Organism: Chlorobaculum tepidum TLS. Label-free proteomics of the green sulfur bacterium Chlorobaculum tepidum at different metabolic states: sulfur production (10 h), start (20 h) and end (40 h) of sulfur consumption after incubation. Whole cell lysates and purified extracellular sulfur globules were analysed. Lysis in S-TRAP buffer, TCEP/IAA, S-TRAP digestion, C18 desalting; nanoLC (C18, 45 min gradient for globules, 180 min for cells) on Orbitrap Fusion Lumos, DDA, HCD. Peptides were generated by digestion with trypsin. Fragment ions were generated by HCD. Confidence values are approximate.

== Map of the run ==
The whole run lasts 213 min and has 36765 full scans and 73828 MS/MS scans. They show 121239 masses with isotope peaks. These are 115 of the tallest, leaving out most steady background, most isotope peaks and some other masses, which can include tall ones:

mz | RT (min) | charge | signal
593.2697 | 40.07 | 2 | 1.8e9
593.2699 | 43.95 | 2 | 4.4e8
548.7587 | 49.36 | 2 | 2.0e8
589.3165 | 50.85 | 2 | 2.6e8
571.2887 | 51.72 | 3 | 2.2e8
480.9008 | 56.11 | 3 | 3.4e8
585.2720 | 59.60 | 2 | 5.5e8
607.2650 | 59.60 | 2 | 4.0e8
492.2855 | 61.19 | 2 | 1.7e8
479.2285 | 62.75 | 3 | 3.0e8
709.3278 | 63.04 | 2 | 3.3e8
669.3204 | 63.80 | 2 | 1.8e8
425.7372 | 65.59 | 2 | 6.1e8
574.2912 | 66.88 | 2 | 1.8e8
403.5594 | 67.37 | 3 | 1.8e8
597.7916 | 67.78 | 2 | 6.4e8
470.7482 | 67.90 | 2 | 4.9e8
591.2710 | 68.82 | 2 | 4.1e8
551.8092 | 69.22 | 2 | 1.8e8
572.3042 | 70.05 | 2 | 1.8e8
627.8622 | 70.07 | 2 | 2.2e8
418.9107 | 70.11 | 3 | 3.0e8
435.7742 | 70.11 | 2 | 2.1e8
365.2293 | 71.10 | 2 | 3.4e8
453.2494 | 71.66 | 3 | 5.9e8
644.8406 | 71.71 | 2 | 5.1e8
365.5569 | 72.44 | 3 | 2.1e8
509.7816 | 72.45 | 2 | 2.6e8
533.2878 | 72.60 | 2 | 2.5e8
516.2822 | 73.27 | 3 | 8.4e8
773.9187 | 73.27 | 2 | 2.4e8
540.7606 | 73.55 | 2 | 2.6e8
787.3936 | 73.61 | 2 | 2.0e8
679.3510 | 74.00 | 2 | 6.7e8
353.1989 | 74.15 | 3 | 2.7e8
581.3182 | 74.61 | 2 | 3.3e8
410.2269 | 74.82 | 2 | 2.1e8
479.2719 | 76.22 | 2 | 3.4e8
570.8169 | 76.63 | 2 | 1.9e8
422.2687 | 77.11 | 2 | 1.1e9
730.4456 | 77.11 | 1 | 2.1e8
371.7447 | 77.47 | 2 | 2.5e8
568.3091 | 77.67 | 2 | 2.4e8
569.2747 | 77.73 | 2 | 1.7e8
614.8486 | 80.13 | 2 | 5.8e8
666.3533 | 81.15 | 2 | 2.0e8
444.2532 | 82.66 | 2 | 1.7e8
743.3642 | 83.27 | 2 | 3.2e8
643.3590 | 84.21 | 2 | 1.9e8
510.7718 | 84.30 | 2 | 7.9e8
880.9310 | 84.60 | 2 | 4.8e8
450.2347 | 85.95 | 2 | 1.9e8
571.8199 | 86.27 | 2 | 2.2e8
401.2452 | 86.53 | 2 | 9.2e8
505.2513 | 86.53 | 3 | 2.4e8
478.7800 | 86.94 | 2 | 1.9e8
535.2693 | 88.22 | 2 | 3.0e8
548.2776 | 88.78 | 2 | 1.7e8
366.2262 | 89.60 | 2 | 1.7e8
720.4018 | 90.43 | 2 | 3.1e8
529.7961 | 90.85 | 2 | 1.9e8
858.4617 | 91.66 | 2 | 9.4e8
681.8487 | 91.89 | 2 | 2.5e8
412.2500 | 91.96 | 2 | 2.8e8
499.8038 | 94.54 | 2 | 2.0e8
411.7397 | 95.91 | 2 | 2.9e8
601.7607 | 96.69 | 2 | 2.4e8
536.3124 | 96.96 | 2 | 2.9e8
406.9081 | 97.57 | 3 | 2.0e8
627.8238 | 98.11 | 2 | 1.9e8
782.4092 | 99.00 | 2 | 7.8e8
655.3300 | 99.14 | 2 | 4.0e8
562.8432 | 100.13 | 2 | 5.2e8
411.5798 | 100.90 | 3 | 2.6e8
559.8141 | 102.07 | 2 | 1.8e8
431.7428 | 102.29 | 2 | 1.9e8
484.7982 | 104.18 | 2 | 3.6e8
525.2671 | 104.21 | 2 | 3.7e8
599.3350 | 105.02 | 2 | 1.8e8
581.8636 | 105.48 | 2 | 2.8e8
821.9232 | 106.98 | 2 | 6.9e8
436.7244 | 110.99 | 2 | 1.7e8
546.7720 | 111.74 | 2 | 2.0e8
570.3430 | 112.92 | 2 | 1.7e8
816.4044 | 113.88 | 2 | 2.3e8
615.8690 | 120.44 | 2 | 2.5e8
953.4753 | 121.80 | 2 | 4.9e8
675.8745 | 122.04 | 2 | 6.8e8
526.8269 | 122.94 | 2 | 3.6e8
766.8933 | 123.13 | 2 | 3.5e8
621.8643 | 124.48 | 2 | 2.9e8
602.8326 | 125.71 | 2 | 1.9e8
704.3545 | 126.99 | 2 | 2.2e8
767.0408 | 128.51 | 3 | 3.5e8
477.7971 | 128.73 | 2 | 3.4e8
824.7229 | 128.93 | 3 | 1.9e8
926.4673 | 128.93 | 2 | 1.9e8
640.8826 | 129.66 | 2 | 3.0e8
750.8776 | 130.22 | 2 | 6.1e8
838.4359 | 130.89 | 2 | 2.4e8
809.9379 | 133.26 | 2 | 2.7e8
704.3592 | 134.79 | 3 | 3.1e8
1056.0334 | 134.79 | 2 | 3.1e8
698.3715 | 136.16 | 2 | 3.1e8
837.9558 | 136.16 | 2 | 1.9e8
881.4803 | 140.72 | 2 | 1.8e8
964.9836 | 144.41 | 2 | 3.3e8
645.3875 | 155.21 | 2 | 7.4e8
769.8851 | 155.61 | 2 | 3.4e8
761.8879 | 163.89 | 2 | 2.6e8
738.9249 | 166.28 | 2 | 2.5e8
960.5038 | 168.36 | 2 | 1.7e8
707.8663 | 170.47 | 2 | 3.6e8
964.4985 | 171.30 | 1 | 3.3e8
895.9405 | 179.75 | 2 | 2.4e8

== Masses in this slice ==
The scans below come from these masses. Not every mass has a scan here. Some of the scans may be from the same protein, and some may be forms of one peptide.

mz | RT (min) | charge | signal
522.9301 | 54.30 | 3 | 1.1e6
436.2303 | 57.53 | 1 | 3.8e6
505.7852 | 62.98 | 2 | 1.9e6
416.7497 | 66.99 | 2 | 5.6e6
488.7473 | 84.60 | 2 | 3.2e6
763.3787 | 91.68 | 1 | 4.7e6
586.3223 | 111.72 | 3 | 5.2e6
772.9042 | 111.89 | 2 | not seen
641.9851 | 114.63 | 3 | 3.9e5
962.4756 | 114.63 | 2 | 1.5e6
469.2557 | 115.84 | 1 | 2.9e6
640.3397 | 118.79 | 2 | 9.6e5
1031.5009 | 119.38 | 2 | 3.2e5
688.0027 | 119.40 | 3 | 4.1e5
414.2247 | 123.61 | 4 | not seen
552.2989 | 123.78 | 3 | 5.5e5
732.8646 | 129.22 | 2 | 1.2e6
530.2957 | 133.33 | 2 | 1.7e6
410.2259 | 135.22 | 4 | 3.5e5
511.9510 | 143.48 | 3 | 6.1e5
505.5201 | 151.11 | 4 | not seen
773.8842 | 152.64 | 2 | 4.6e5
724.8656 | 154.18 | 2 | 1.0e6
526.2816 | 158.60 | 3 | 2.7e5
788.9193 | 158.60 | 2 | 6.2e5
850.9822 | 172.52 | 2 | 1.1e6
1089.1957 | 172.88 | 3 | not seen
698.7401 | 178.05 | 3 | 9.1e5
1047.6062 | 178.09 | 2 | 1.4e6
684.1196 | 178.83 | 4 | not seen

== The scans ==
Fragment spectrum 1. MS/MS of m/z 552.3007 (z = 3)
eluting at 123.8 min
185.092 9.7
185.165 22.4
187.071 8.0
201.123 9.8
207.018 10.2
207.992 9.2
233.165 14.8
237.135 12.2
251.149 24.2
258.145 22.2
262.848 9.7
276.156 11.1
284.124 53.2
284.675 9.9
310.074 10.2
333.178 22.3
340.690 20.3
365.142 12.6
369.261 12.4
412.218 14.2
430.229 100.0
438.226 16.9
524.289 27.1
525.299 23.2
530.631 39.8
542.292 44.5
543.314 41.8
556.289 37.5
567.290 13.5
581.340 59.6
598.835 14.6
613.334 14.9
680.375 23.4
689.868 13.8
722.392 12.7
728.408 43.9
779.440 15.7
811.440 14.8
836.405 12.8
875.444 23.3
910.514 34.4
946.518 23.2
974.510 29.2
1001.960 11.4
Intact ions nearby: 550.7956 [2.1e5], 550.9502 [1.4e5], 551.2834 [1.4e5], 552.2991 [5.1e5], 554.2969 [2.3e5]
Assigned peaks:
ion	m/z
y2 +EK	276.156
y3 +G	333.178
y4 +P	430.229
y5 +L	543.314
y6 +H	680.375
y6 2+	340.690
y7 +V	779.440
b3 +LVR	369.261
b5 +PD	581.340
b6 +F	728.408
b7 +M[Oxidation]	875.444
b7 2+	438.226
b8 +V	974.510
b9 2+ +H	556.289
b12 2+ +LPG	689.868
y2-H2O	258.145
y4-H2O	412.218
y5-H2O	525.299
b7-CH4SO	811.440
b8-CH4SO	910.514
a2	185.165
a8	946.518
prec-CH4SO 3+	530.631
int(GE)	187.071
int(VH)	237.135
int(HL)	251.149
int(PGE)	284.124
Top candidate: LVRPDFM[Oxidation]VHLPGEK via the M+1 peak
Reliability: 0.99

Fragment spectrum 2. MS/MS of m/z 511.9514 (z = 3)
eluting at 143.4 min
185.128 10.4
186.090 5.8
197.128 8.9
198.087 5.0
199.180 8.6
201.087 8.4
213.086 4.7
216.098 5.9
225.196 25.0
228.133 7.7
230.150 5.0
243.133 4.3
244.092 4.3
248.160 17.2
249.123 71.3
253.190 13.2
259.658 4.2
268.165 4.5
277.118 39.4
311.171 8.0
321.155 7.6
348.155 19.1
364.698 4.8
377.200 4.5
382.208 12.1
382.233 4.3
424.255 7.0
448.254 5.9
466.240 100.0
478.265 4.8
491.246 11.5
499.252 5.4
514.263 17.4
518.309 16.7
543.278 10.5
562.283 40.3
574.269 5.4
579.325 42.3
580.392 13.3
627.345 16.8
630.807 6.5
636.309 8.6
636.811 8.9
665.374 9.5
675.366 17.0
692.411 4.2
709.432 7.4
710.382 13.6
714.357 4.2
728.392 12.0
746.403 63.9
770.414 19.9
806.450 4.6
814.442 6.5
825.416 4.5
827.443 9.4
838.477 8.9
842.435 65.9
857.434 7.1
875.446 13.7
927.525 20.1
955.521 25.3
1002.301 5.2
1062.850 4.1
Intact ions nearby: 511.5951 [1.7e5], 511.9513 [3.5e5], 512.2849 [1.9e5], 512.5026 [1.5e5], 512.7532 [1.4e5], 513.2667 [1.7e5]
Assigned peaks:
ion	m/z
y4	466.240
y5 +I	579.325
y6 +L	692.411
y7 +N	806.450
b4	514.263
b5 +I	627.345
b6 +T	728.392
b6 2+	364.698
b7 +N	842.435
b8 +L	955.521
b8 2+	478.265
y2-NH3	321.155
b4-NH3 2+	249.123
b6-H2O	710.382
b7-NH3	825.416
a7	814.442
a8	927.525
int(TN-H2O)	198.087
int(TN)	216.098
int(NL)	228.133
int(LE)	243.133
Top candidate: DRLEITNLIGAYR
Reliability: 0.99

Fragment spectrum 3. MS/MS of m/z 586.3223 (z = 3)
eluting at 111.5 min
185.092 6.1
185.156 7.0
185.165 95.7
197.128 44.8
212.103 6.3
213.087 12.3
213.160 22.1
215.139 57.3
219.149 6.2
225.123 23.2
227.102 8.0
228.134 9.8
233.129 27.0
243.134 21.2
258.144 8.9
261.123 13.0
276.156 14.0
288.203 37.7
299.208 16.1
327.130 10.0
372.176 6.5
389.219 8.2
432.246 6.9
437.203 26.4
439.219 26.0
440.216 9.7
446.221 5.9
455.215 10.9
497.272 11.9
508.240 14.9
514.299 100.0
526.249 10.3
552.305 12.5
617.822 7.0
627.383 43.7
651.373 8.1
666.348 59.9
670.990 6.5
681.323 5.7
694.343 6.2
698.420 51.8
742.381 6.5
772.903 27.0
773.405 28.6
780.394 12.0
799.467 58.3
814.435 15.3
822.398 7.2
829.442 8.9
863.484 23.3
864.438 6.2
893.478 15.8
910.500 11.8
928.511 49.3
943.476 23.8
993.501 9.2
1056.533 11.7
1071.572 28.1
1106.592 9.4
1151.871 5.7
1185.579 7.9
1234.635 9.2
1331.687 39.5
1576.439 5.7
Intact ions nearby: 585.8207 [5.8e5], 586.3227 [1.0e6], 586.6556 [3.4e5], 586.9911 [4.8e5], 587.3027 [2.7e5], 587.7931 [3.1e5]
Assigned peaks:
ion	m/z
y2 +EK	276.156
y3 +Y	439.219
y4 +I	552.305
y5 +V	651.373
y6 +Y	814.435
y7 +E	943.476
y8 +K	1071.572
y9 +Y	1234.635
y9 2+	617.822
y10 +P	1331.687
y10 2+	666.348
y13 2+ +GGV	772.903
y14 2+ +I	829.442
b2 +VI	213.160
b10	1106.592
y2-H2O	258.144
a2	185.165
int(IGG)	228.134
int(PYK)	389.219
int(PYKEY)	681.323
int(PYKEYV)	780.394
y13 2+ 13C	773.405
Top candidate: VIGGVPYKEYVIYEK
Reliability: 0.99
Looks chimeric with: ELETALPELR [z=2] - b2 243.134, y2 288.203, b3 372.176, y4 514.299, y5 627.383, y6 698.420, y7 799.467, y8 928.511

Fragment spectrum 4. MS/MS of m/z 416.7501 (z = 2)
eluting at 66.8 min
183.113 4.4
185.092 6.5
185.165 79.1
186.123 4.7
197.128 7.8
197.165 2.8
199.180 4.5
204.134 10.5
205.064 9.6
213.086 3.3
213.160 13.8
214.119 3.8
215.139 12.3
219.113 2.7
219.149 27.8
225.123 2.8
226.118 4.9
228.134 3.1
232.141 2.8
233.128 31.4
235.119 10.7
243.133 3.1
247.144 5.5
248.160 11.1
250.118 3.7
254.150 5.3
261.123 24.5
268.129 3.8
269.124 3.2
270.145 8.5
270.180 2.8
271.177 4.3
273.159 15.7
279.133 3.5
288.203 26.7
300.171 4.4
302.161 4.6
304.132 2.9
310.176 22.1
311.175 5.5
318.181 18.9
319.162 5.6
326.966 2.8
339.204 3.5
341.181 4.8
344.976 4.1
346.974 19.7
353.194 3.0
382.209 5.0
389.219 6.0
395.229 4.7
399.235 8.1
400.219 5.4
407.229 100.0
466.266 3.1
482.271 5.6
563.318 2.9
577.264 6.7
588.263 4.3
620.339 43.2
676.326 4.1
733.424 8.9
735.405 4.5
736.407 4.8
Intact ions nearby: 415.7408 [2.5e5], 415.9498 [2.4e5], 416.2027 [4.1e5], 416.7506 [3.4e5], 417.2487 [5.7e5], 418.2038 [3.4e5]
Against scan 3, this peptide measures about 924.46 Da lighter. Recurring here: that scan's b2. Moved by the same mass: that scan's y9 to 310.176 (y2 here), y10 to 407.229 (y3 here).
Assigned peaks:
ion	m/z
y2 +YK	310.176
y3 +P	407.229
y5 +GV	563.318
y6 +G	620.339
y7 +I	733.424
b2 +VI	213.160
b3 +G	270.180
y3-H2O	389.219
y6-NH3 2+	302.161
a2	185.165
int(VP)	197.128
int(GGV)	214.119
int(IGG)	228.134
int(PY-CO)	233.128
int(GVP)	254.150
int(PY)	261.123
Top candidate: VIGGVPYK
Reliability: 0.99

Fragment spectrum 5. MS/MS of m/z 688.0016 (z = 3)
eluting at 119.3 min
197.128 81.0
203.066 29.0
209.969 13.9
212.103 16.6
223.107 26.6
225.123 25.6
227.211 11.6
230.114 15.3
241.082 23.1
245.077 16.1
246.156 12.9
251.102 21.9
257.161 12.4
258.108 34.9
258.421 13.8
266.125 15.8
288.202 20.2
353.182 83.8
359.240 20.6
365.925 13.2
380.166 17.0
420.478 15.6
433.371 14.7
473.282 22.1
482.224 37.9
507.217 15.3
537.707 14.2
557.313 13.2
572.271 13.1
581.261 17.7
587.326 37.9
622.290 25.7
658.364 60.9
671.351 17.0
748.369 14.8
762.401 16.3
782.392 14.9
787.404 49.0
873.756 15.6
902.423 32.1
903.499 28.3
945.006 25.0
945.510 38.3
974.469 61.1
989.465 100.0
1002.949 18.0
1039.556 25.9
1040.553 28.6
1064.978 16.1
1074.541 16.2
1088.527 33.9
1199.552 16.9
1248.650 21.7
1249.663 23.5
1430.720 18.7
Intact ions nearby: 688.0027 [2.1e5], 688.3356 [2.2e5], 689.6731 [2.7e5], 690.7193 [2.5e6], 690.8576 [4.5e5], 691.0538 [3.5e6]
Assigned peaks:
ion	m/z
y2 +AR	246.156
y3 +L	359.240
y4 +N	473.282
y5 +N	587.326
y6 +A	658.364
y7 +E	787.404
y8 +D	902.423
y9 +S	989.465
y10 +V	1088.527
b2 +[Gln->pyro-Glu]-QL	225.123
b3 +Q	353.182
b4 +E	482.224
b8	974.469
b10-NH3 2+	572.271
a2	197.128
int(SD)	203.066
int(QE-CO)	230.114
int(DE)	245.077
int(QE)	258.108
int(HQ)	266.125
int(NHQ)	380.166
Top candidate: [Gln->pyro-Glu]-QLQELNHQVSDEANNLAR
Reliability: 0.99

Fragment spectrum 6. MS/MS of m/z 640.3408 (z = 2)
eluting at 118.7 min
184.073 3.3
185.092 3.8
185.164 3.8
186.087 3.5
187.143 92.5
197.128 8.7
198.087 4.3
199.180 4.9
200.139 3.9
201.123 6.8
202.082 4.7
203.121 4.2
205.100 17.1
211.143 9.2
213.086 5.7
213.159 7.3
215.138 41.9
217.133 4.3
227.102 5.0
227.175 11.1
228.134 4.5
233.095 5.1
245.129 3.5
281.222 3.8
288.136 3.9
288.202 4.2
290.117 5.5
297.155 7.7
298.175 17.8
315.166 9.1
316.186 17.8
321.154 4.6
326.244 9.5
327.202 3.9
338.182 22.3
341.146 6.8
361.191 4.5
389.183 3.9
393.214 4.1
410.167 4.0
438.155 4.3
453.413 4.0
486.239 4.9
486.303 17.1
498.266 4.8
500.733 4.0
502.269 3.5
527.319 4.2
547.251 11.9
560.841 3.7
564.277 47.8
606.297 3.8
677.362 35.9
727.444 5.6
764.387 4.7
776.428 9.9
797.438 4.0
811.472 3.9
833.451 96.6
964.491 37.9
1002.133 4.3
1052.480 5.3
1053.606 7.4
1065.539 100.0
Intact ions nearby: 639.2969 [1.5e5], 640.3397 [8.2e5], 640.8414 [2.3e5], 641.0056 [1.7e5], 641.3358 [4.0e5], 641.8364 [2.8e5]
Assigned peaks:
ion	m/z
y2 +YR	338.182
y4 +PE	564.277
y5 +L	677.362
y6 +V	776.428
y7 +G	833.451
y8 +M	964.491
y9 +T	1065.539
b2 +TI	215.138
b3 +T	316.186
y2-NH3	321.154
y4-NH3	547.251
b2-H2O	197.128
b3-H2O	298.175
b5-H2O	486.239
a2	187.143
int(VL-CO)	185.164
int(TM-CO)	205.100
int(LP)	211.143
int(VL)	213.159
int(PE)	227.102
int(TM)	233.095
int(MGV)	288.136
int(TMG)	290.117
int(TMGV)	389.183
Top candidate: TITMGVLPEYR
Reliability: 0.99

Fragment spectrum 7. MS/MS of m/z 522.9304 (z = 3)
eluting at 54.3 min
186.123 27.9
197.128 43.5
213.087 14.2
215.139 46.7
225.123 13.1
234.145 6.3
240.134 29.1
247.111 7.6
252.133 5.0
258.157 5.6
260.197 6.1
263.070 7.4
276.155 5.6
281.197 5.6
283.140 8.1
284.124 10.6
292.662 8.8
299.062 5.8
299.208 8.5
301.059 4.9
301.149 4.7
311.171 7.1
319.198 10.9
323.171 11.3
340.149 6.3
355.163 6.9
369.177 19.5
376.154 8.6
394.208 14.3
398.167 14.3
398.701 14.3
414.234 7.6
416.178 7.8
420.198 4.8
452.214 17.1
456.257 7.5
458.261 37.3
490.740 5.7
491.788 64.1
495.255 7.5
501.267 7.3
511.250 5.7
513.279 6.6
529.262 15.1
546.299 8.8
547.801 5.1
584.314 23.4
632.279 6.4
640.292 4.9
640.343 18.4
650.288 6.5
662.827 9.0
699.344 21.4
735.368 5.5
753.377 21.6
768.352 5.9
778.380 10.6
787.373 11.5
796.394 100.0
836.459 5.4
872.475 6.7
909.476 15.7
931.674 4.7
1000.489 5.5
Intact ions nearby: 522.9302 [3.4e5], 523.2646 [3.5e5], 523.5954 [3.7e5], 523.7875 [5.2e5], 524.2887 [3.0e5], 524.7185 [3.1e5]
Assigned peaks:
ion	m/z
y3 +TAK	319.198
y4 +H	456.257
y5 +G	513.279
y6 +A	584.314
y6 2+	292.662
y7 +D	699.344
y8 +P	796.394
y8 2+	398.701
y9 +I	909.476
y11 2+ +GK	547.801
y13 2+ +DD	662.827
y8-H2O	778.380
b2-H2O	225.123
b3-H2O	340.149
b6-H2O	640.292
b7-H2O	753.377
a2	215.139
int(PDA)	284.124
int(GKI)	299.208
int(DGK)	301.149
int(DGKI)	414.234
int(DDGK)	416.178
Top candidate: ELDDGKIPDAGHTAK
Reliability: 0.99

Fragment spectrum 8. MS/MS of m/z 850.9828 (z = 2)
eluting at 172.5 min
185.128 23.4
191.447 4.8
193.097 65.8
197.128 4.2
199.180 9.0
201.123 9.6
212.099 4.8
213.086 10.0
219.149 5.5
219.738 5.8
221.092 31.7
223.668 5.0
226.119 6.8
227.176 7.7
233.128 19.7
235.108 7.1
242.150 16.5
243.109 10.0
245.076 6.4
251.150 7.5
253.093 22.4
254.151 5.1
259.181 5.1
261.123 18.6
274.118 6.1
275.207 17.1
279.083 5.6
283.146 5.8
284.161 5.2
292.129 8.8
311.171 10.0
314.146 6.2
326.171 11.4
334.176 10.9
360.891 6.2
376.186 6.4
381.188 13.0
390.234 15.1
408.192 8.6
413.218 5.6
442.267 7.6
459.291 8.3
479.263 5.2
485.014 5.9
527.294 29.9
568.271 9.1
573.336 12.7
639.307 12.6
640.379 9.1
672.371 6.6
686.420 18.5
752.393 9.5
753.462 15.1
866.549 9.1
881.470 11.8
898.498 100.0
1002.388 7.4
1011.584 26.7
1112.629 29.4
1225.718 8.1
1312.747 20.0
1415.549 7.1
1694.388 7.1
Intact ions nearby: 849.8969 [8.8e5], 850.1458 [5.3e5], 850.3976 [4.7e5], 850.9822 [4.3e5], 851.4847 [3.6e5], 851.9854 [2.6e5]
Assigned peaks:
ion	m/z
y4	459.291
y5 +N	573.336
y6 +I	686.420
y8 +PD	898.498
y9 +L	1011.584
y10 +T	1112.629
y11 +L	1225.718
y12 +S	1312.747
b2 +AI	185.128
b3 +G	242.150
y4-NH3	442.267
y8-NH3	881.470
b7-H2O	672.371
int(GFS-H2O)	274.118
int(GFS)	292.129
int(NQA)	314.146
int(LPD)	326.171
int(PDINQ)	568.271
int(PDINQA)	639.307
Top candidate: AIGFSLTLPDINQALK
Reliability: 0.99

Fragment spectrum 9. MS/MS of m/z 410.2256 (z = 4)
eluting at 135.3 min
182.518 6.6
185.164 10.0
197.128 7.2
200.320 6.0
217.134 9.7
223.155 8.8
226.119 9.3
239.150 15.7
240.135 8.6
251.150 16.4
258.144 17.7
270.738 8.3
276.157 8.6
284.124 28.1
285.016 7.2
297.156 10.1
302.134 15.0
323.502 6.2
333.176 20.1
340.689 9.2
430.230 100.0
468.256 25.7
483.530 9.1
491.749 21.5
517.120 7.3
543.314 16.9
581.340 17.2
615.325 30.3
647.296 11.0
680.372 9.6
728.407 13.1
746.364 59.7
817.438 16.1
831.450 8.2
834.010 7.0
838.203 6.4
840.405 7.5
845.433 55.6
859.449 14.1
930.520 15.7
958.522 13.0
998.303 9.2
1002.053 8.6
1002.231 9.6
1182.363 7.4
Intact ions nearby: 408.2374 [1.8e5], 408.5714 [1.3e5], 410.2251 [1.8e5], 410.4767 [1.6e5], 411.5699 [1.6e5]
Assigned peaks:
ion	m/z
y2 +EK	276.157
y3 +G	333.176
y4 +P	430.230
y5 +L	543.314
y6 +H	680.372
y6 2+	340.689
b5	581.340
b6 +F	728.407
b7 +M	859.449
b8 +V	958.522
y2-H2O	258.144
a2	185.164
a7	831.450
a8	930.520
int(PGE)	284.124
int(VRPD)	468.256
Top candidate: LVRPDFMVHLPGEK
Reliability: 0.99

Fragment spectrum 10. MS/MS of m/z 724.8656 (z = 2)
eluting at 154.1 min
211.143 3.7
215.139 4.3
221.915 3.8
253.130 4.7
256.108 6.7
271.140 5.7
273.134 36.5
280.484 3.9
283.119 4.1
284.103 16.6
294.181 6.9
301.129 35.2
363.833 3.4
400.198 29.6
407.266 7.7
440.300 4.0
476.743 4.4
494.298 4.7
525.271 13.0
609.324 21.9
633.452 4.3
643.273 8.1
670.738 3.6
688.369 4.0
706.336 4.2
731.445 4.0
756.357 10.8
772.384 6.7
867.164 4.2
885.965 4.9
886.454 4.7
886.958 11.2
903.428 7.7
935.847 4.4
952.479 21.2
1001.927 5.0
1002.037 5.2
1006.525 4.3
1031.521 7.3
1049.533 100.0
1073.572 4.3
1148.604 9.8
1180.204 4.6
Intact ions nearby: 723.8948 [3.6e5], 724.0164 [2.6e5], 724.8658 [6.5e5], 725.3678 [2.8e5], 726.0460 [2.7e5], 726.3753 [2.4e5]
Assigned peaks:
ion	m/z
y5	643.273
y6 +I	756.357
y8 +PV	952.479
y8 2+	476.743
y9 +P	1049.533
y9 2+	525.271
y10 +V	1148.604
b2 +NW	301.129
b3 +V	400.198
y9-H2O	1031.521
b2-H2O	283.119
b2-NH3	284.103
a2	273.134
int(VPP)	294.181
int(PPVI)	407.266
int(PPVIS)	494.298
int(PPVISD)	609.324
Top candidate: NWVPPVISDYMK
Reliability: 0.90

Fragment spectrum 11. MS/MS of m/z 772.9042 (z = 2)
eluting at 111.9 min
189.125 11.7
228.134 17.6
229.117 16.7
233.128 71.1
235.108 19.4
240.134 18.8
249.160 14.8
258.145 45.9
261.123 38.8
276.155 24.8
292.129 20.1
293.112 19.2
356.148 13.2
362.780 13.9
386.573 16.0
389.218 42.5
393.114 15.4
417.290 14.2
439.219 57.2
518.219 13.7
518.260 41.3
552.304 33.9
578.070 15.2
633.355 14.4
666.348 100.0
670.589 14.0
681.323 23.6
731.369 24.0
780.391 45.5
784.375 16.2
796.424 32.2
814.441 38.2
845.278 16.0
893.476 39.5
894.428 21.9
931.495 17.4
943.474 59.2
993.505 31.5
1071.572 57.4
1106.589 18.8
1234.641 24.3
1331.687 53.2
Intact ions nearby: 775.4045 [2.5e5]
Compared with scan 3, this peptide measures about 212.15 Da lighter. The peaks in common include scan 3's y3, y4, y6, y7, y8, y9, y10 and y10 2+. Moved by the same mass: that scan's b10 to 894.428 (b8 here).
Assigned peaks:
ion	m/z
y2 +EK	276.155
y3 +Y	439.219
y4 +I	552.304
y6 +YV	814.441
y7 +E	943.474
y8 +K	1071.572
y9 +Y	1234.641
y10 +P	1331.687
y10 2+	666.348
b7	731.369
b8 +Y	894.428
b9 +V	993.505
b10 +I	1106.589
y2-H2O	258.145
y5-H2O	633.355
y6-H2O	796.424
int(PY-CO)	233.128
int(PY)	261.123
int(EY)	293.112
int(PYK)	389.218
int(PYKE)	518.260
int(PYKEY)	681.323
int(PYKEYV)	780.391
Top candidate: GGVPYKEYVIYEK
Reliability: 0.99

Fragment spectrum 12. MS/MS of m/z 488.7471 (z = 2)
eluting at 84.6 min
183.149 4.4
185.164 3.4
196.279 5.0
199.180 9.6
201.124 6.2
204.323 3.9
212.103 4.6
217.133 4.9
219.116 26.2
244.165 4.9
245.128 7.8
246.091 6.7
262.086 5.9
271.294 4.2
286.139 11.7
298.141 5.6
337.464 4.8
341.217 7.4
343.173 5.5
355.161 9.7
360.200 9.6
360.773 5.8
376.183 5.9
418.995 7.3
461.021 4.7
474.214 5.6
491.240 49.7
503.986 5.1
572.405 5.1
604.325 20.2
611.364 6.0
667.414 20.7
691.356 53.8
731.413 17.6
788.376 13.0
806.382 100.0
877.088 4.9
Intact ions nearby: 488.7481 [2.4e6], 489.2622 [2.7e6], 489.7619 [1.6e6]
Assigned peaks:
ion	m/z
y3 +NAR	360.200
y4 +M	491.240
y5 +I	604.325
y6 +S	691.356
y7 +D	806.382
b3 +GID	286.139
y3-NH3	343.173
y4-NH3	474.214
y7-H2O	788.376
b4-H2O	355.161
int(SI)	201.124
int(MN)	246.091
Top candidate: GIDSIMNAR
Reliability: 0.99

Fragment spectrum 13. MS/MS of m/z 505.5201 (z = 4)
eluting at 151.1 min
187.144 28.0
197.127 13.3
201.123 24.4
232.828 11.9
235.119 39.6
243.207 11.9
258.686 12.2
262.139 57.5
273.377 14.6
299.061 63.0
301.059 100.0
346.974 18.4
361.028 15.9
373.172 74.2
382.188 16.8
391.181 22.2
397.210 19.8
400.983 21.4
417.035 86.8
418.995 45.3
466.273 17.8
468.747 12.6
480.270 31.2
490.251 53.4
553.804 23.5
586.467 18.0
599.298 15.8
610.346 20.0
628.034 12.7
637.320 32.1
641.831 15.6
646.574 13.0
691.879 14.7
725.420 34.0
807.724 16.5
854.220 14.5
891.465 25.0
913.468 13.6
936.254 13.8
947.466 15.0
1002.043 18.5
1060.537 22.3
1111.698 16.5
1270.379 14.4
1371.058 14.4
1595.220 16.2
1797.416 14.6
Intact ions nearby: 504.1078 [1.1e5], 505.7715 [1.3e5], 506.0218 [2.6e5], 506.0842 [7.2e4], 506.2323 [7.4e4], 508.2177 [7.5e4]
Assigned peaks:
ion	m/z
y2 +DK	262.139
y3 +E	391.181
y4 +V	490.251
y5 +F	637.320
y7 +IY	913.468
y8 +F	1060.537
y9 2+ +H	599.298
b2 +SL	201.123
b7	725.420
b9 2+ +PH	480.270
b10 2+ +F	553.804
b11 2+ +I	610.346
b12 2+ +Y	691.879
y3-H2O	373.172
int(PHF)	382.188
int(PLAD)	397.210
Top candidate: SLKPLADPHFIYFVEDK
Reliability: 0.99

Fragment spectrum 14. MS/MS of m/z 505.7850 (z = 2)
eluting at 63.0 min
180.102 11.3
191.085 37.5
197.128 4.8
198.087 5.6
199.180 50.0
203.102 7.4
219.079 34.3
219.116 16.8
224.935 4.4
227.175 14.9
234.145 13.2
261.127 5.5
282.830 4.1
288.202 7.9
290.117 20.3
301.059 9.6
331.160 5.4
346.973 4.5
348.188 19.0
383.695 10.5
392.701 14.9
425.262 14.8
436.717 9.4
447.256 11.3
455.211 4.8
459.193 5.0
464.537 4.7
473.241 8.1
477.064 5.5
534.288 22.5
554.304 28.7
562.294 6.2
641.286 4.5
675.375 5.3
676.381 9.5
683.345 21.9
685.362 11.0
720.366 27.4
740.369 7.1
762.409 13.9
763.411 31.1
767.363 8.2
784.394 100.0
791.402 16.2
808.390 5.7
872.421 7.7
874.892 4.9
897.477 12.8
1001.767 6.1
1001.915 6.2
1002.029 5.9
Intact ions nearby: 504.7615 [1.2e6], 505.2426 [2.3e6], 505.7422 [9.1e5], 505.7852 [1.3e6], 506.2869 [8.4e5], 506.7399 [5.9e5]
Assigned peaks:
ion	m/z
y2 +IR	288.202
y3 +H	425.262
y4 +E	554.304
y5 +E	683.345
y6 +T	784.394
y6 2+	392.701
y7 +L	897.477
b2 +LL	227.175
y6-NH3	767.363
y6-H2O 2+	383.695
a2	199.180
Top candidate: LLTEEHIR
Reliability: 0.99
Looks chimeric with: M[Oxidation]AAWSVNSK [z=2] - b2 219.079, y2 234.145, b3 290.117, y3 348.188, y4 447.256, y5 534.288, y6 720.366, y7 791.402

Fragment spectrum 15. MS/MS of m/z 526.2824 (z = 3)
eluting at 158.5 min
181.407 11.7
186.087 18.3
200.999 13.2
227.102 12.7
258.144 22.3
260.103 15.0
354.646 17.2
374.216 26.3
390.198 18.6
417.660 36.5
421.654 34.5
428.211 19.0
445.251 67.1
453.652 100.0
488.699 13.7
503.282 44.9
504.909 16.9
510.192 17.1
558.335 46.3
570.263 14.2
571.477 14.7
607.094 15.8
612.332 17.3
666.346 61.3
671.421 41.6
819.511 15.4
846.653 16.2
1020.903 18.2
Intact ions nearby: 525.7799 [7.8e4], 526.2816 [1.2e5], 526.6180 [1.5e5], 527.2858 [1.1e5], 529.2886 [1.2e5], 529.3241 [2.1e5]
Assigned peaks:
ion	m/z
y3 +DQK	390.198
y4 +I	503.282
y5 +Y	666.346
b4	428.211
y2-NH3	258.144
Top candidate: IGQELLAWYIDQK
Reliability: 0.90

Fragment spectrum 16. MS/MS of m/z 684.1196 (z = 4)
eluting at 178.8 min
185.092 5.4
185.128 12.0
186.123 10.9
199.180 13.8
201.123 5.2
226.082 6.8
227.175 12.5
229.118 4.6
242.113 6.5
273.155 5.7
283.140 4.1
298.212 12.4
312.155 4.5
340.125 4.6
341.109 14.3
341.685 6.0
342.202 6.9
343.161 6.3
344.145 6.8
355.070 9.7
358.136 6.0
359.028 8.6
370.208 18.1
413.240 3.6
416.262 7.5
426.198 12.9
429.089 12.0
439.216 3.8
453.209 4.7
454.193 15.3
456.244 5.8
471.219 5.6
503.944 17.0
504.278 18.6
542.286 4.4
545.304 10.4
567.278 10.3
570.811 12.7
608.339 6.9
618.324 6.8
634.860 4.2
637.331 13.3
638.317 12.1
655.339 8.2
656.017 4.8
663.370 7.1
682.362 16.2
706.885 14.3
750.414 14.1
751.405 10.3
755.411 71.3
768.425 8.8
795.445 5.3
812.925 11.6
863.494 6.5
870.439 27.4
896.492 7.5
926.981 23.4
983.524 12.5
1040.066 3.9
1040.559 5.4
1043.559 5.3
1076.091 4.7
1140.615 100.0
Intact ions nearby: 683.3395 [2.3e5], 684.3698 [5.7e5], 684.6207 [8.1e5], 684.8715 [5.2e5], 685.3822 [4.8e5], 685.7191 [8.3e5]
Assigned peaks:
ion	m/z
y3 +LQR	416.262
y4 +E	545.304
y4 2+	273.155
y5 +H	682.362
y5 2+	341.685
y6 +L	795.445
y7 +T	896.492
y8 +F	1043.559
y9 +P	1140.615
y9 2+	570.811
y10 2+ +K	634.860
y11 2+ +G	663.370
y12 2+ +S	706.885
y13 2+ +P	755.411
y13 3+	503.944
y14 2+ +D	812.925
y14 3+	542.286
y15 2+ +D	870.439
y16 2+ +L	926.981
y16 3+	618.324
y17 2+ +L	983.524
y17 3+	656.017
y18 2+ +L	1040.066
b3 +QND	358.136
b4 +L	471.219
b6 +LA	655.339
b7 +L	768.425
b2-NH3	226.082
b3-H2O	340.125
b3-NH3	341.109
b4-H2O	453.209
b4-NH3	454.193
b5-NH3	567.278
b6-H2O	637.331
b6-NH3	638.317
b7-H2O	750.414
b7-NH3	751.405
b8-H2O	863.494
int(PS)	185.092
int(LA)	185.128
int(GK)	186.123
int(LL-CO)	199.180
int(DL-CO)	201.123
int(LL)	227.175
int(DL)	229.118
int(PSG)	242.113
int(LLA)	298.212
int(DLL)	342.202
int(NDL)	343.161
int(LDD)	344.145
int(PSGK)	370.208
int(DLLA)	413.240
int(NDLL)	456.244
y13 3+ 13C	504.278
y18 2+ 13C	1040.559
Top candidate: QNDLLALLLDDPSGKPFTLHELQR
Reliability: 0.99

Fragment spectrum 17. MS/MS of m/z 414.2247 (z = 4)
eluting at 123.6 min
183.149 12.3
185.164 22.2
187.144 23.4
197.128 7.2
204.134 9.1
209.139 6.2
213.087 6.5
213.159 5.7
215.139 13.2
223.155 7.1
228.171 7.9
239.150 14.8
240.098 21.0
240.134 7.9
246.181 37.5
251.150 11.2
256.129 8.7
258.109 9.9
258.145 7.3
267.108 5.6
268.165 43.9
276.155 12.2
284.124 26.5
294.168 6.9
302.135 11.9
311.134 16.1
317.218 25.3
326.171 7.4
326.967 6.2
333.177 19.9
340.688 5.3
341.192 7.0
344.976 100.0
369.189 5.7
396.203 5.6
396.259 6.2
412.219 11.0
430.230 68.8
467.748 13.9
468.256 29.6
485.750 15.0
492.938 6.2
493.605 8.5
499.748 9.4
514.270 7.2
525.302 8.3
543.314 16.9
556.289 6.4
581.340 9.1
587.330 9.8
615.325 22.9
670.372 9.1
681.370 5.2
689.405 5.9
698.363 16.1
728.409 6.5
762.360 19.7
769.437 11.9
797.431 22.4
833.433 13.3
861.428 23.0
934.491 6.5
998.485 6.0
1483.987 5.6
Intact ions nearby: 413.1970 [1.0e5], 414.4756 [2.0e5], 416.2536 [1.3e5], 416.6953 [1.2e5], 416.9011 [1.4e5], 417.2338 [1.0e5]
Relative to scan 9, the neutral mass is about 16.00 Da heavier. The peaks in common include scan 9's b5, b6, y2, y3, y4, y5 and y6 2+.
Assigned peaks:
ion	m/z
y2 +EK	276.155
y3 +G	333.177
y4 +P	430.230
y5 +L	543.314
y6 2+ +H	340.688
y13 3+	514.270
b2 +LV	213.159
b5 +RPD	581.340
b6 +F	728.409
b9 2+ +M[Oxidation]VH	556.289
y2-H2O	258.145
y4-H2O	412.219
y5-H2O	525.302
a2	185.164
int(LPG)	268.165
int(PGE)	284.124
int(RPD)	369.189
int(VRPD)	468.256
Top candidate: LVRPDFM[Oxidation]VHLPGEK
Reliability: 0.99

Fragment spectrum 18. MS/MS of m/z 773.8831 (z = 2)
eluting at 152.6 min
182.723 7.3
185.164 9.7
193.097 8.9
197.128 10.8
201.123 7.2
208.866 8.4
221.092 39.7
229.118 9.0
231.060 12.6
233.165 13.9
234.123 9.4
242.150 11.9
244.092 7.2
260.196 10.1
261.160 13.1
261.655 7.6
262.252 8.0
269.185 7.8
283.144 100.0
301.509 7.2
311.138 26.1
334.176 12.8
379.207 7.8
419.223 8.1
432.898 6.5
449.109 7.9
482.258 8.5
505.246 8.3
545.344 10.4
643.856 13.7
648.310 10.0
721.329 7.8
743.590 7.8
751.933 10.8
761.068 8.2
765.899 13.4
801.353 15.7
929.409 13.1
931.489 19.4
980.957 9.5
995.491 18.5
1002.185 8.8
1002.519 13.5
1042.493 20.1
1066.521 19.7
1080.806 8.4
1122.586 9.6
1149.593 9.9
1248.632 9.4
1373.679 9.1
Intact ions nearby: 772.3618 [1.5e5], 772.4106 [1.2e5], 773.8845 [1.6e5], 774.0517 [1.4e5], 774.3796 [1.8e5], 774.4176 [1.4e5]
Assigned peaks:
ion	m/z
y2 +LK	260.196
y4 +WV	545.344
y8	995.491
y9 +A	1066.521
b2 +YG	221.092
b3 +L	334.176
y8-CH4SO	931.489
y9-CH4SO	1002.519
y10-CH4SO	1149.593
a2	193.097
Top candidate: YGLFASEM[Oxidation]SWVLK
Reliability: 0.99

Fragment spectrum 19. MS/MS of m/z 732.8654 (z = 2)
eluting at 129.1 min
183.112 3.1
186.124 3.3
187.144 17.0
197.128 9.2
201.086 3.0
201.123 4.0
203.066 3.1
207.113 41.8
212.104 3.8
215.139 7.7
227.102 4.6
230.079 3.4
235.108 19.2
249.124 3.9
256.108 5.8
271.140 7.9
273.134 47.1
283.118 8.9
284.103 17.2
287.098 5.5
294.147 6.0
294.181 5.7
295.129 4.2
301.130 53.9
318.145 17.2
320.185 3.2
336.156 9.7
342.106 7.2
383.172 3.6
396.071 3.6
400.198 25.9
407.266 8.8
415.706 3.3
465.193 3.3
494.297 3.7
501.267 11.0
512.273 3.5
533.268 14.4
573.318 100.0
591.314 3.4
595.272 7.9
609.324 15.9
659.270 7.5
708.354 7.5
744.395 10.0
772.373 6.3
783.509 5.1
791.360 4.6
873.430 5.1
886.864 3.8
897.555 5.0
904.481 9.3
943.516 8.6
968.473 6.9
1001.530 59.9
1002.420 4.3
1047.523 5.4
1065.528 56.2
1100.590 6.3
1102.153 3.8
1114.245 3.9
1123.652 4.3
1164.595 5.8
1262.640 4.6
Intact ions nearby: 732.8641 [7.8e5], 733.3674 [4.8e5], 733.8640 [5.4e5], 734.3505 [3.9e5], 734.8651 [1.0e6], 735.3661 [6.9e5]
Compared with scan 10, the neutral mass is about 16.00 Da heavier. Shared peaks include scan 10's b2 and b3. Shifted by that mass, divided by the ion's charge: scan 10's y5 to 659.270, y8 to 968.473, y9 to 1065.528, y9 2+ to 533.268, y10 to 1164.595.
Assigned peaks:
ion	m/z
y2 +M[Oxidation]K	294.147
y5 +SDY	659.270
y8 +PVI	968.473
y9 +P	1065.528
y9 2+	533.268
y10 +V	1164.595
b2 +NW	301.130
b3 +V	400.198
y5-CH4SO	595.272
y6-CH4SO	708.354
y8-CH4SO	904.481
y9-CH4SO	1001.530
y9-H2O	1047.523
y9-CH4SO 2+	501.267
y10-CH4SO	1100.590
b2-H2O	283.118
b2-NH3	284.103
b3-NH3	383.172
a2	273.134
int(VPP)	294.181
int(PPVI)	407.266
int(PPVIS)	494.297
int(PVISD)	512.273
int(PPVISD)	609.324
Top candidate: NWVPPVISDYM[Oxidation]K
Reliability: 0.90

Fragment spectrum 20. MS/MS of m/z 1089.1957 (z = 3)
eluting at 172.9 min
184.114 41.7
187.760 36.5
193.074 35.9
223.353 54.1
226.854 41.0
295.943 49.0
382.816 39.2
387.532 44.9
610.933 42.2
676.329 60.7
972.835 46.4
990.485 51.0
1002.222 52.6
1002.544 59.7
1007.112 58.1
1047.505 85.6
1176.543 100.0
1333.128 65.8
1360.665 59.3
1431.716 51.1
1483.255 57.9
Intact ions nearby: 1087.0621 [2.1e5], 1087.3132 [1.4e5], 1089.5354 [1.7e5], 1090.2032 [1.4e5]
Assigned peaks:
ion	m/z
y6	676.329
y9 +NSL	990.485
y10 +G	1047.505
y11 +E	1176.543
y13 +AI	1360.665
y14 +A	1431.716
Top candidate: WSSQIDPELLYSSVAGTAAIEGNSLSADEVR
Reliability: 0.60
Other candidates: something else (prob. 0.40)

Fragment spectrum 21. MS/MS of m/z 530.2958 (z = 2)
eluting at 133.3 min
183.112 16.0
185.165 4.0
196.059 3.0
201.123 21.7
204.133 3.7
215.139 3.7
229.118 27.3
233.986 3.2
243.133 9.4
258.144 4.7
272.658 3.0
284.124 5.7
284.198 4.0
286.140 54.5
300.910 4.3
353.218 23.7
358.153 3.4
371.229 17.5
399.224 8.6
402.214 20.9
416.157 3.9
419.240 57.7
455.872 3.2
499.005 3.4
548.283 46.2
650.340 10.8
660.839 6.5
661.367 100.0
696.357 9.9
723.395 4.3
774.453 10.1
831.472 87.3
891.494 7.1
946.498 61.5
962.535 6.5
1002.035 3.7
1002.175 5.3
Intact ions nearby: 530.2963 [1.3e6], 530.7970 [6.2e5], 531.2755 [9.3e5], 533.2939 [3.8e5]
Assigned peaks:
ion	m/z
y3 +PFR	419.240
y4 +E	548.283
y5 +L	661.367
y6 +L	774.453
y7 +G	831.472
y8 +D	946.498
b2 +LD	229.118
b3 +G	286.140
b4 +L	399.224
y3-NH3	402.214
a2	201.123
a3	258.144
a4	371.229
int(LE-CO)	215.139
int(LE)	243.133
int(GLL)	284.198
Top candidate: LDGLLEPFR
Reliability: 0.99

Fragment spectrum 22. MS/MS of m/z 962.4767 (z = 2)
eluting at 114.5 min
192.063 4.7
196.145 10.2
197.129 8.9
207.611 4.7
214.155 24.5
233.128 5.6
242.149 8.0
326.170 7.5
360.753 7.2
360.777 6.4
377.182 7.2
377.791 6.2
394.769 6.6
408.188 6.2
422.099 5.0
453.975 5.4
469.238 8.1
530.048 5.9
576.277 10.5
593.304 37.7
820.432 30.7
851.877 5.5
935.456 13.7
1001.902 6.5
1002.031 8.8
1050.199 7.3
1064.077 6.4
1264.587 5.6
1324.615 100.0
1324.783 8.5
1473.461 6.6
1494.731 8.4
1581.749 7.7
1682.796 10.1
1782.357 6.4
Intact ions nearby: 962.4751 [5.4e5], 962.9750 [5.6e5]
Assigned peaks:
ion	m/z
y5	593.304
y7 +NI	820.432
y8 +D	935.456
y11 +PYE	1324.615
y13 +GL	1494.731
y14 +S	1581.749
y15 +T	1682.796
b2 +QI	242.149
y5-NH3	576.277
b3-NH3	326.170
b5-H2O	469.238
a2	214.155
Top candidate: QITSGLPYEDNIPGTYR
Reliability: 0.90

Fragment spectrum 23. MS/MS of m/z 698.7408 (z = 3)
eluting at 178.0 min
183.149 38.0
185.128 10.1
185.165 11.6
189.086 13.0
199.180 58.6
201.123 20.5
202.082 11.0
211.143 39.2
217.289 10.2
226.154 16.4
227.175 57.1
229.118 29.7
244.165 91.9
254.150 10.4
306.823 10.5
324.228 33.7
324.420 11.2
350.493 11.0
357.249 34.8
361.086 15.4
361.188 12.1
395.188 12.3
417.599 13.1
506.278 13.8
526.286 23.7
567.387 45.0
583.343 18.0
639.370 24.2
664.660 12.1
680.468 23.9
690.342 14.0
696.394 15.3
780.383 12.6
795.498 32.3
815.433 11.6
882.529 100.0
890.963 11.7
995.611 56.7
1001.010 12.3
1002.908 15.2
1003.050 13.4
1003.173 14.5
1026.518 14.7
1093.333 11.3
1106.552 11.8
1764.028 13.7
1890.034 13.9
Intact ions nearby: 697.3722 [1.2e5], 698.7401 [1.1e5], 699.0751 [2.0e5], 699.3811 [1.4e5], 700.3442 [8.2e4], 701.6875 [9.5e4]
Assigned peaks:
ion	m/z
y2 +PK	244.165
y3 +L	357.249
y5 +PI	567.387
y6 +L	680.468
y7 +D	795.498
y8 +S	882.529
y9 +I	995.611
b2 +LL	227.175
y2-H2O	226.154
b7-H2O	696.394
a2	199.180
int(LP-CO)	183.149
int(AI)	185.128
int(ST)	189.086
int(IS)	201.123
int(NS)	202.082
int(LP)	211.143
int(VE)	229.118
int(LPI)	324.228
Top candidate: LLVEASTLNSAISDLPILPK
Reliability: 0.90

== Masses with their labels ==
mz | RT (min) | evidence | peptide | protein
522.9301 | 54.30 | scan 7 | ELDDGKIPDAGHTAK | Fido domain-containing protein (Q8KAL7)
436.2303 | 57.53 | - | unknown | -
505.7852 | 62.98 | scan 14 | LLTEEHIR | Fido domain-containing protein (Q8KAL7)
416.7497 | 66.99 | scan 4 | VIGGVPYK | N-acetyltransferase domain-containing protein (Q8KDR2)
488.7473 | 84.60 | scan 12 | GIDSIMNAR | N-acetyltransferase domain-containing protein (Q8KDR2)
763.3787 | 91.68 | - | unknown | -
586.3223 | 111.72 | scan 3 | VIGGVPYKEYVIYEK | N-acetyltransferase domain-containing protein (Q8KDR2)
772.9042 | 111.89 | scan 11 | GGVPYKEYVIYEK | N-acetyltransferase domain-containing protein (Q8KDR2)
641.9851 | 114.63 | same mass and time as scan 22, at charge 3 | QITSGLPYEDNIPGTYR | Fido domain-containing protein (Q8KAL7)
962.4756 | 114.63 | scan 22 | QITSGLPYEDNIPGTYR | Fido domain-containing protein (Q8KAL7)
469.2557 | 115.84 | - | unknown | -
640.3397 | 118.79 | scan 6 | TITMGVLPEYR | N-acetyltransferase domain-containing protein (Q8KDR2)
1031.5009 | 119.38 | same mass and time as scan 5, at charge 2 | [Gln->pyro-Glu]-QLQELNHQVSDEANNLAR | DNA recombination protein RmuC (Q8KDA5)
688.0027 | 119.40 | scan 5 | [Gln->pyro-Glu]-QLQELNHQVSDEANNLAR | DNA recombination protein RmuC (Q8KDA5)
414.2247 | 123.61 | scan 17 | LVRPDFM[Oxidation]VHLPGEK | DNA recombination protein RmuC (Q8KDA5)
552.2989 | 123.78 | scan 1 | LVRPDFM[Oxidation]VHLPGEK via the M+1 peak | DNA recombination protein RmuC (Q8KDA5)
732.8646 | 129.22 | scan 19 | NWVPPVISDYM[Oxidation]K | N-acetyltransferase domain-containing protein (Q8KDR2)
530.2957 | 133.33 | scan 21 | LDGLLEPFR | DNA recombination protein RmuC (Q8KDA5)
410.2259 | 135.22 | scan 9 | LVRPDFMVHLPGEK | DNA recombination protein RmuC (Q8KDA5)
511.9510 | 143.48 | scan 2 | DRLEITNLIGAYR | Fido domain-containing protein (Q8KAL7)
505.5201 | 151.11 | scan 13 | SLKPLADPHFIYFVEDK | N-acetyltransferase domain-containing protein (Q8KDR2)
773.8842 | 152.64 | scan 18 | YGLFASEM[Oxidation]SWVLK | N-acetyltransferase domain-containing protein (Q8KDR2)
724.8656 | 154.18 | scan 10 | NWVPPVISDYMK | N-acetyltransferase domain-containing protein (Q8KDR2)
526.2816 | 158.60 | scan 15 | IGQELLAWYIDQK | N-acetyltransferase domain-containing protein (Q8KDR2)
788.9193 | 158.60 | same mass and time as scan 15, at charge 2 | IGQELLAWYIDQK | N-acetyltransferase domain-containing protein (Q8KDR2)
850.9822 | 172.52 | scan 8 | AIGFSLTLPDINQALK | N-acetyltransferase domain-containing protein (Q8KDR2)
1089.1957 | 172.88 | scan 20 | WSSQIDPELLYSSVAGTAAIEGNSLSADEVR (uncertain) | Fido domain-containing protein (Q8KAL7), if the peptide is right
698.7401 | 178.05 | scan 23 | LLVEASTLNSAISDLPILPK | Fido domain-containing protein (Q8KAL7)
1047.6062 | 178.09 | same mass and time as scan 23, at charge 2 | LLVEASTLNSAISDLPILPK | Fido domain-containing protein (Q8KAL7)
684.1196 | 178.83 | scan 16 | QNDLLALLLDDPSGKPFTLHELQR | Fido domain-containing protein (Q8KAL7)

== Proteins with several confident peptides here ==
- Scans 1, 5, 9, 17 and 21: 3 peptides of DNA recombination protein RmuC (CT1149, Q8KDA5). These scans cover residues 119-127, 157-174 and 219-232 of its 429 residues.
- Scans 2, 7, 14, 16, 22 and 23: 6 peptides of Fido domain-containing protein (CT2139, Q8KAL7). These scans cover residues 26-45, 77-104, 118-125, 130-146 and 309-332 of its 378 residues. Scan 20 may belong here too.
- Scans 3, 4, 6, 8, 10, 11, 12, 13, 15, 18 and 19: 10 peptides of N-acetyltransferase domain-containing protein (CT0983, Q8KDR2). These scans cover residues 62-73, 198-210, 275-291, 295-310, 337-347, 350-358, 366-378 and 389-403 of its 405 residues.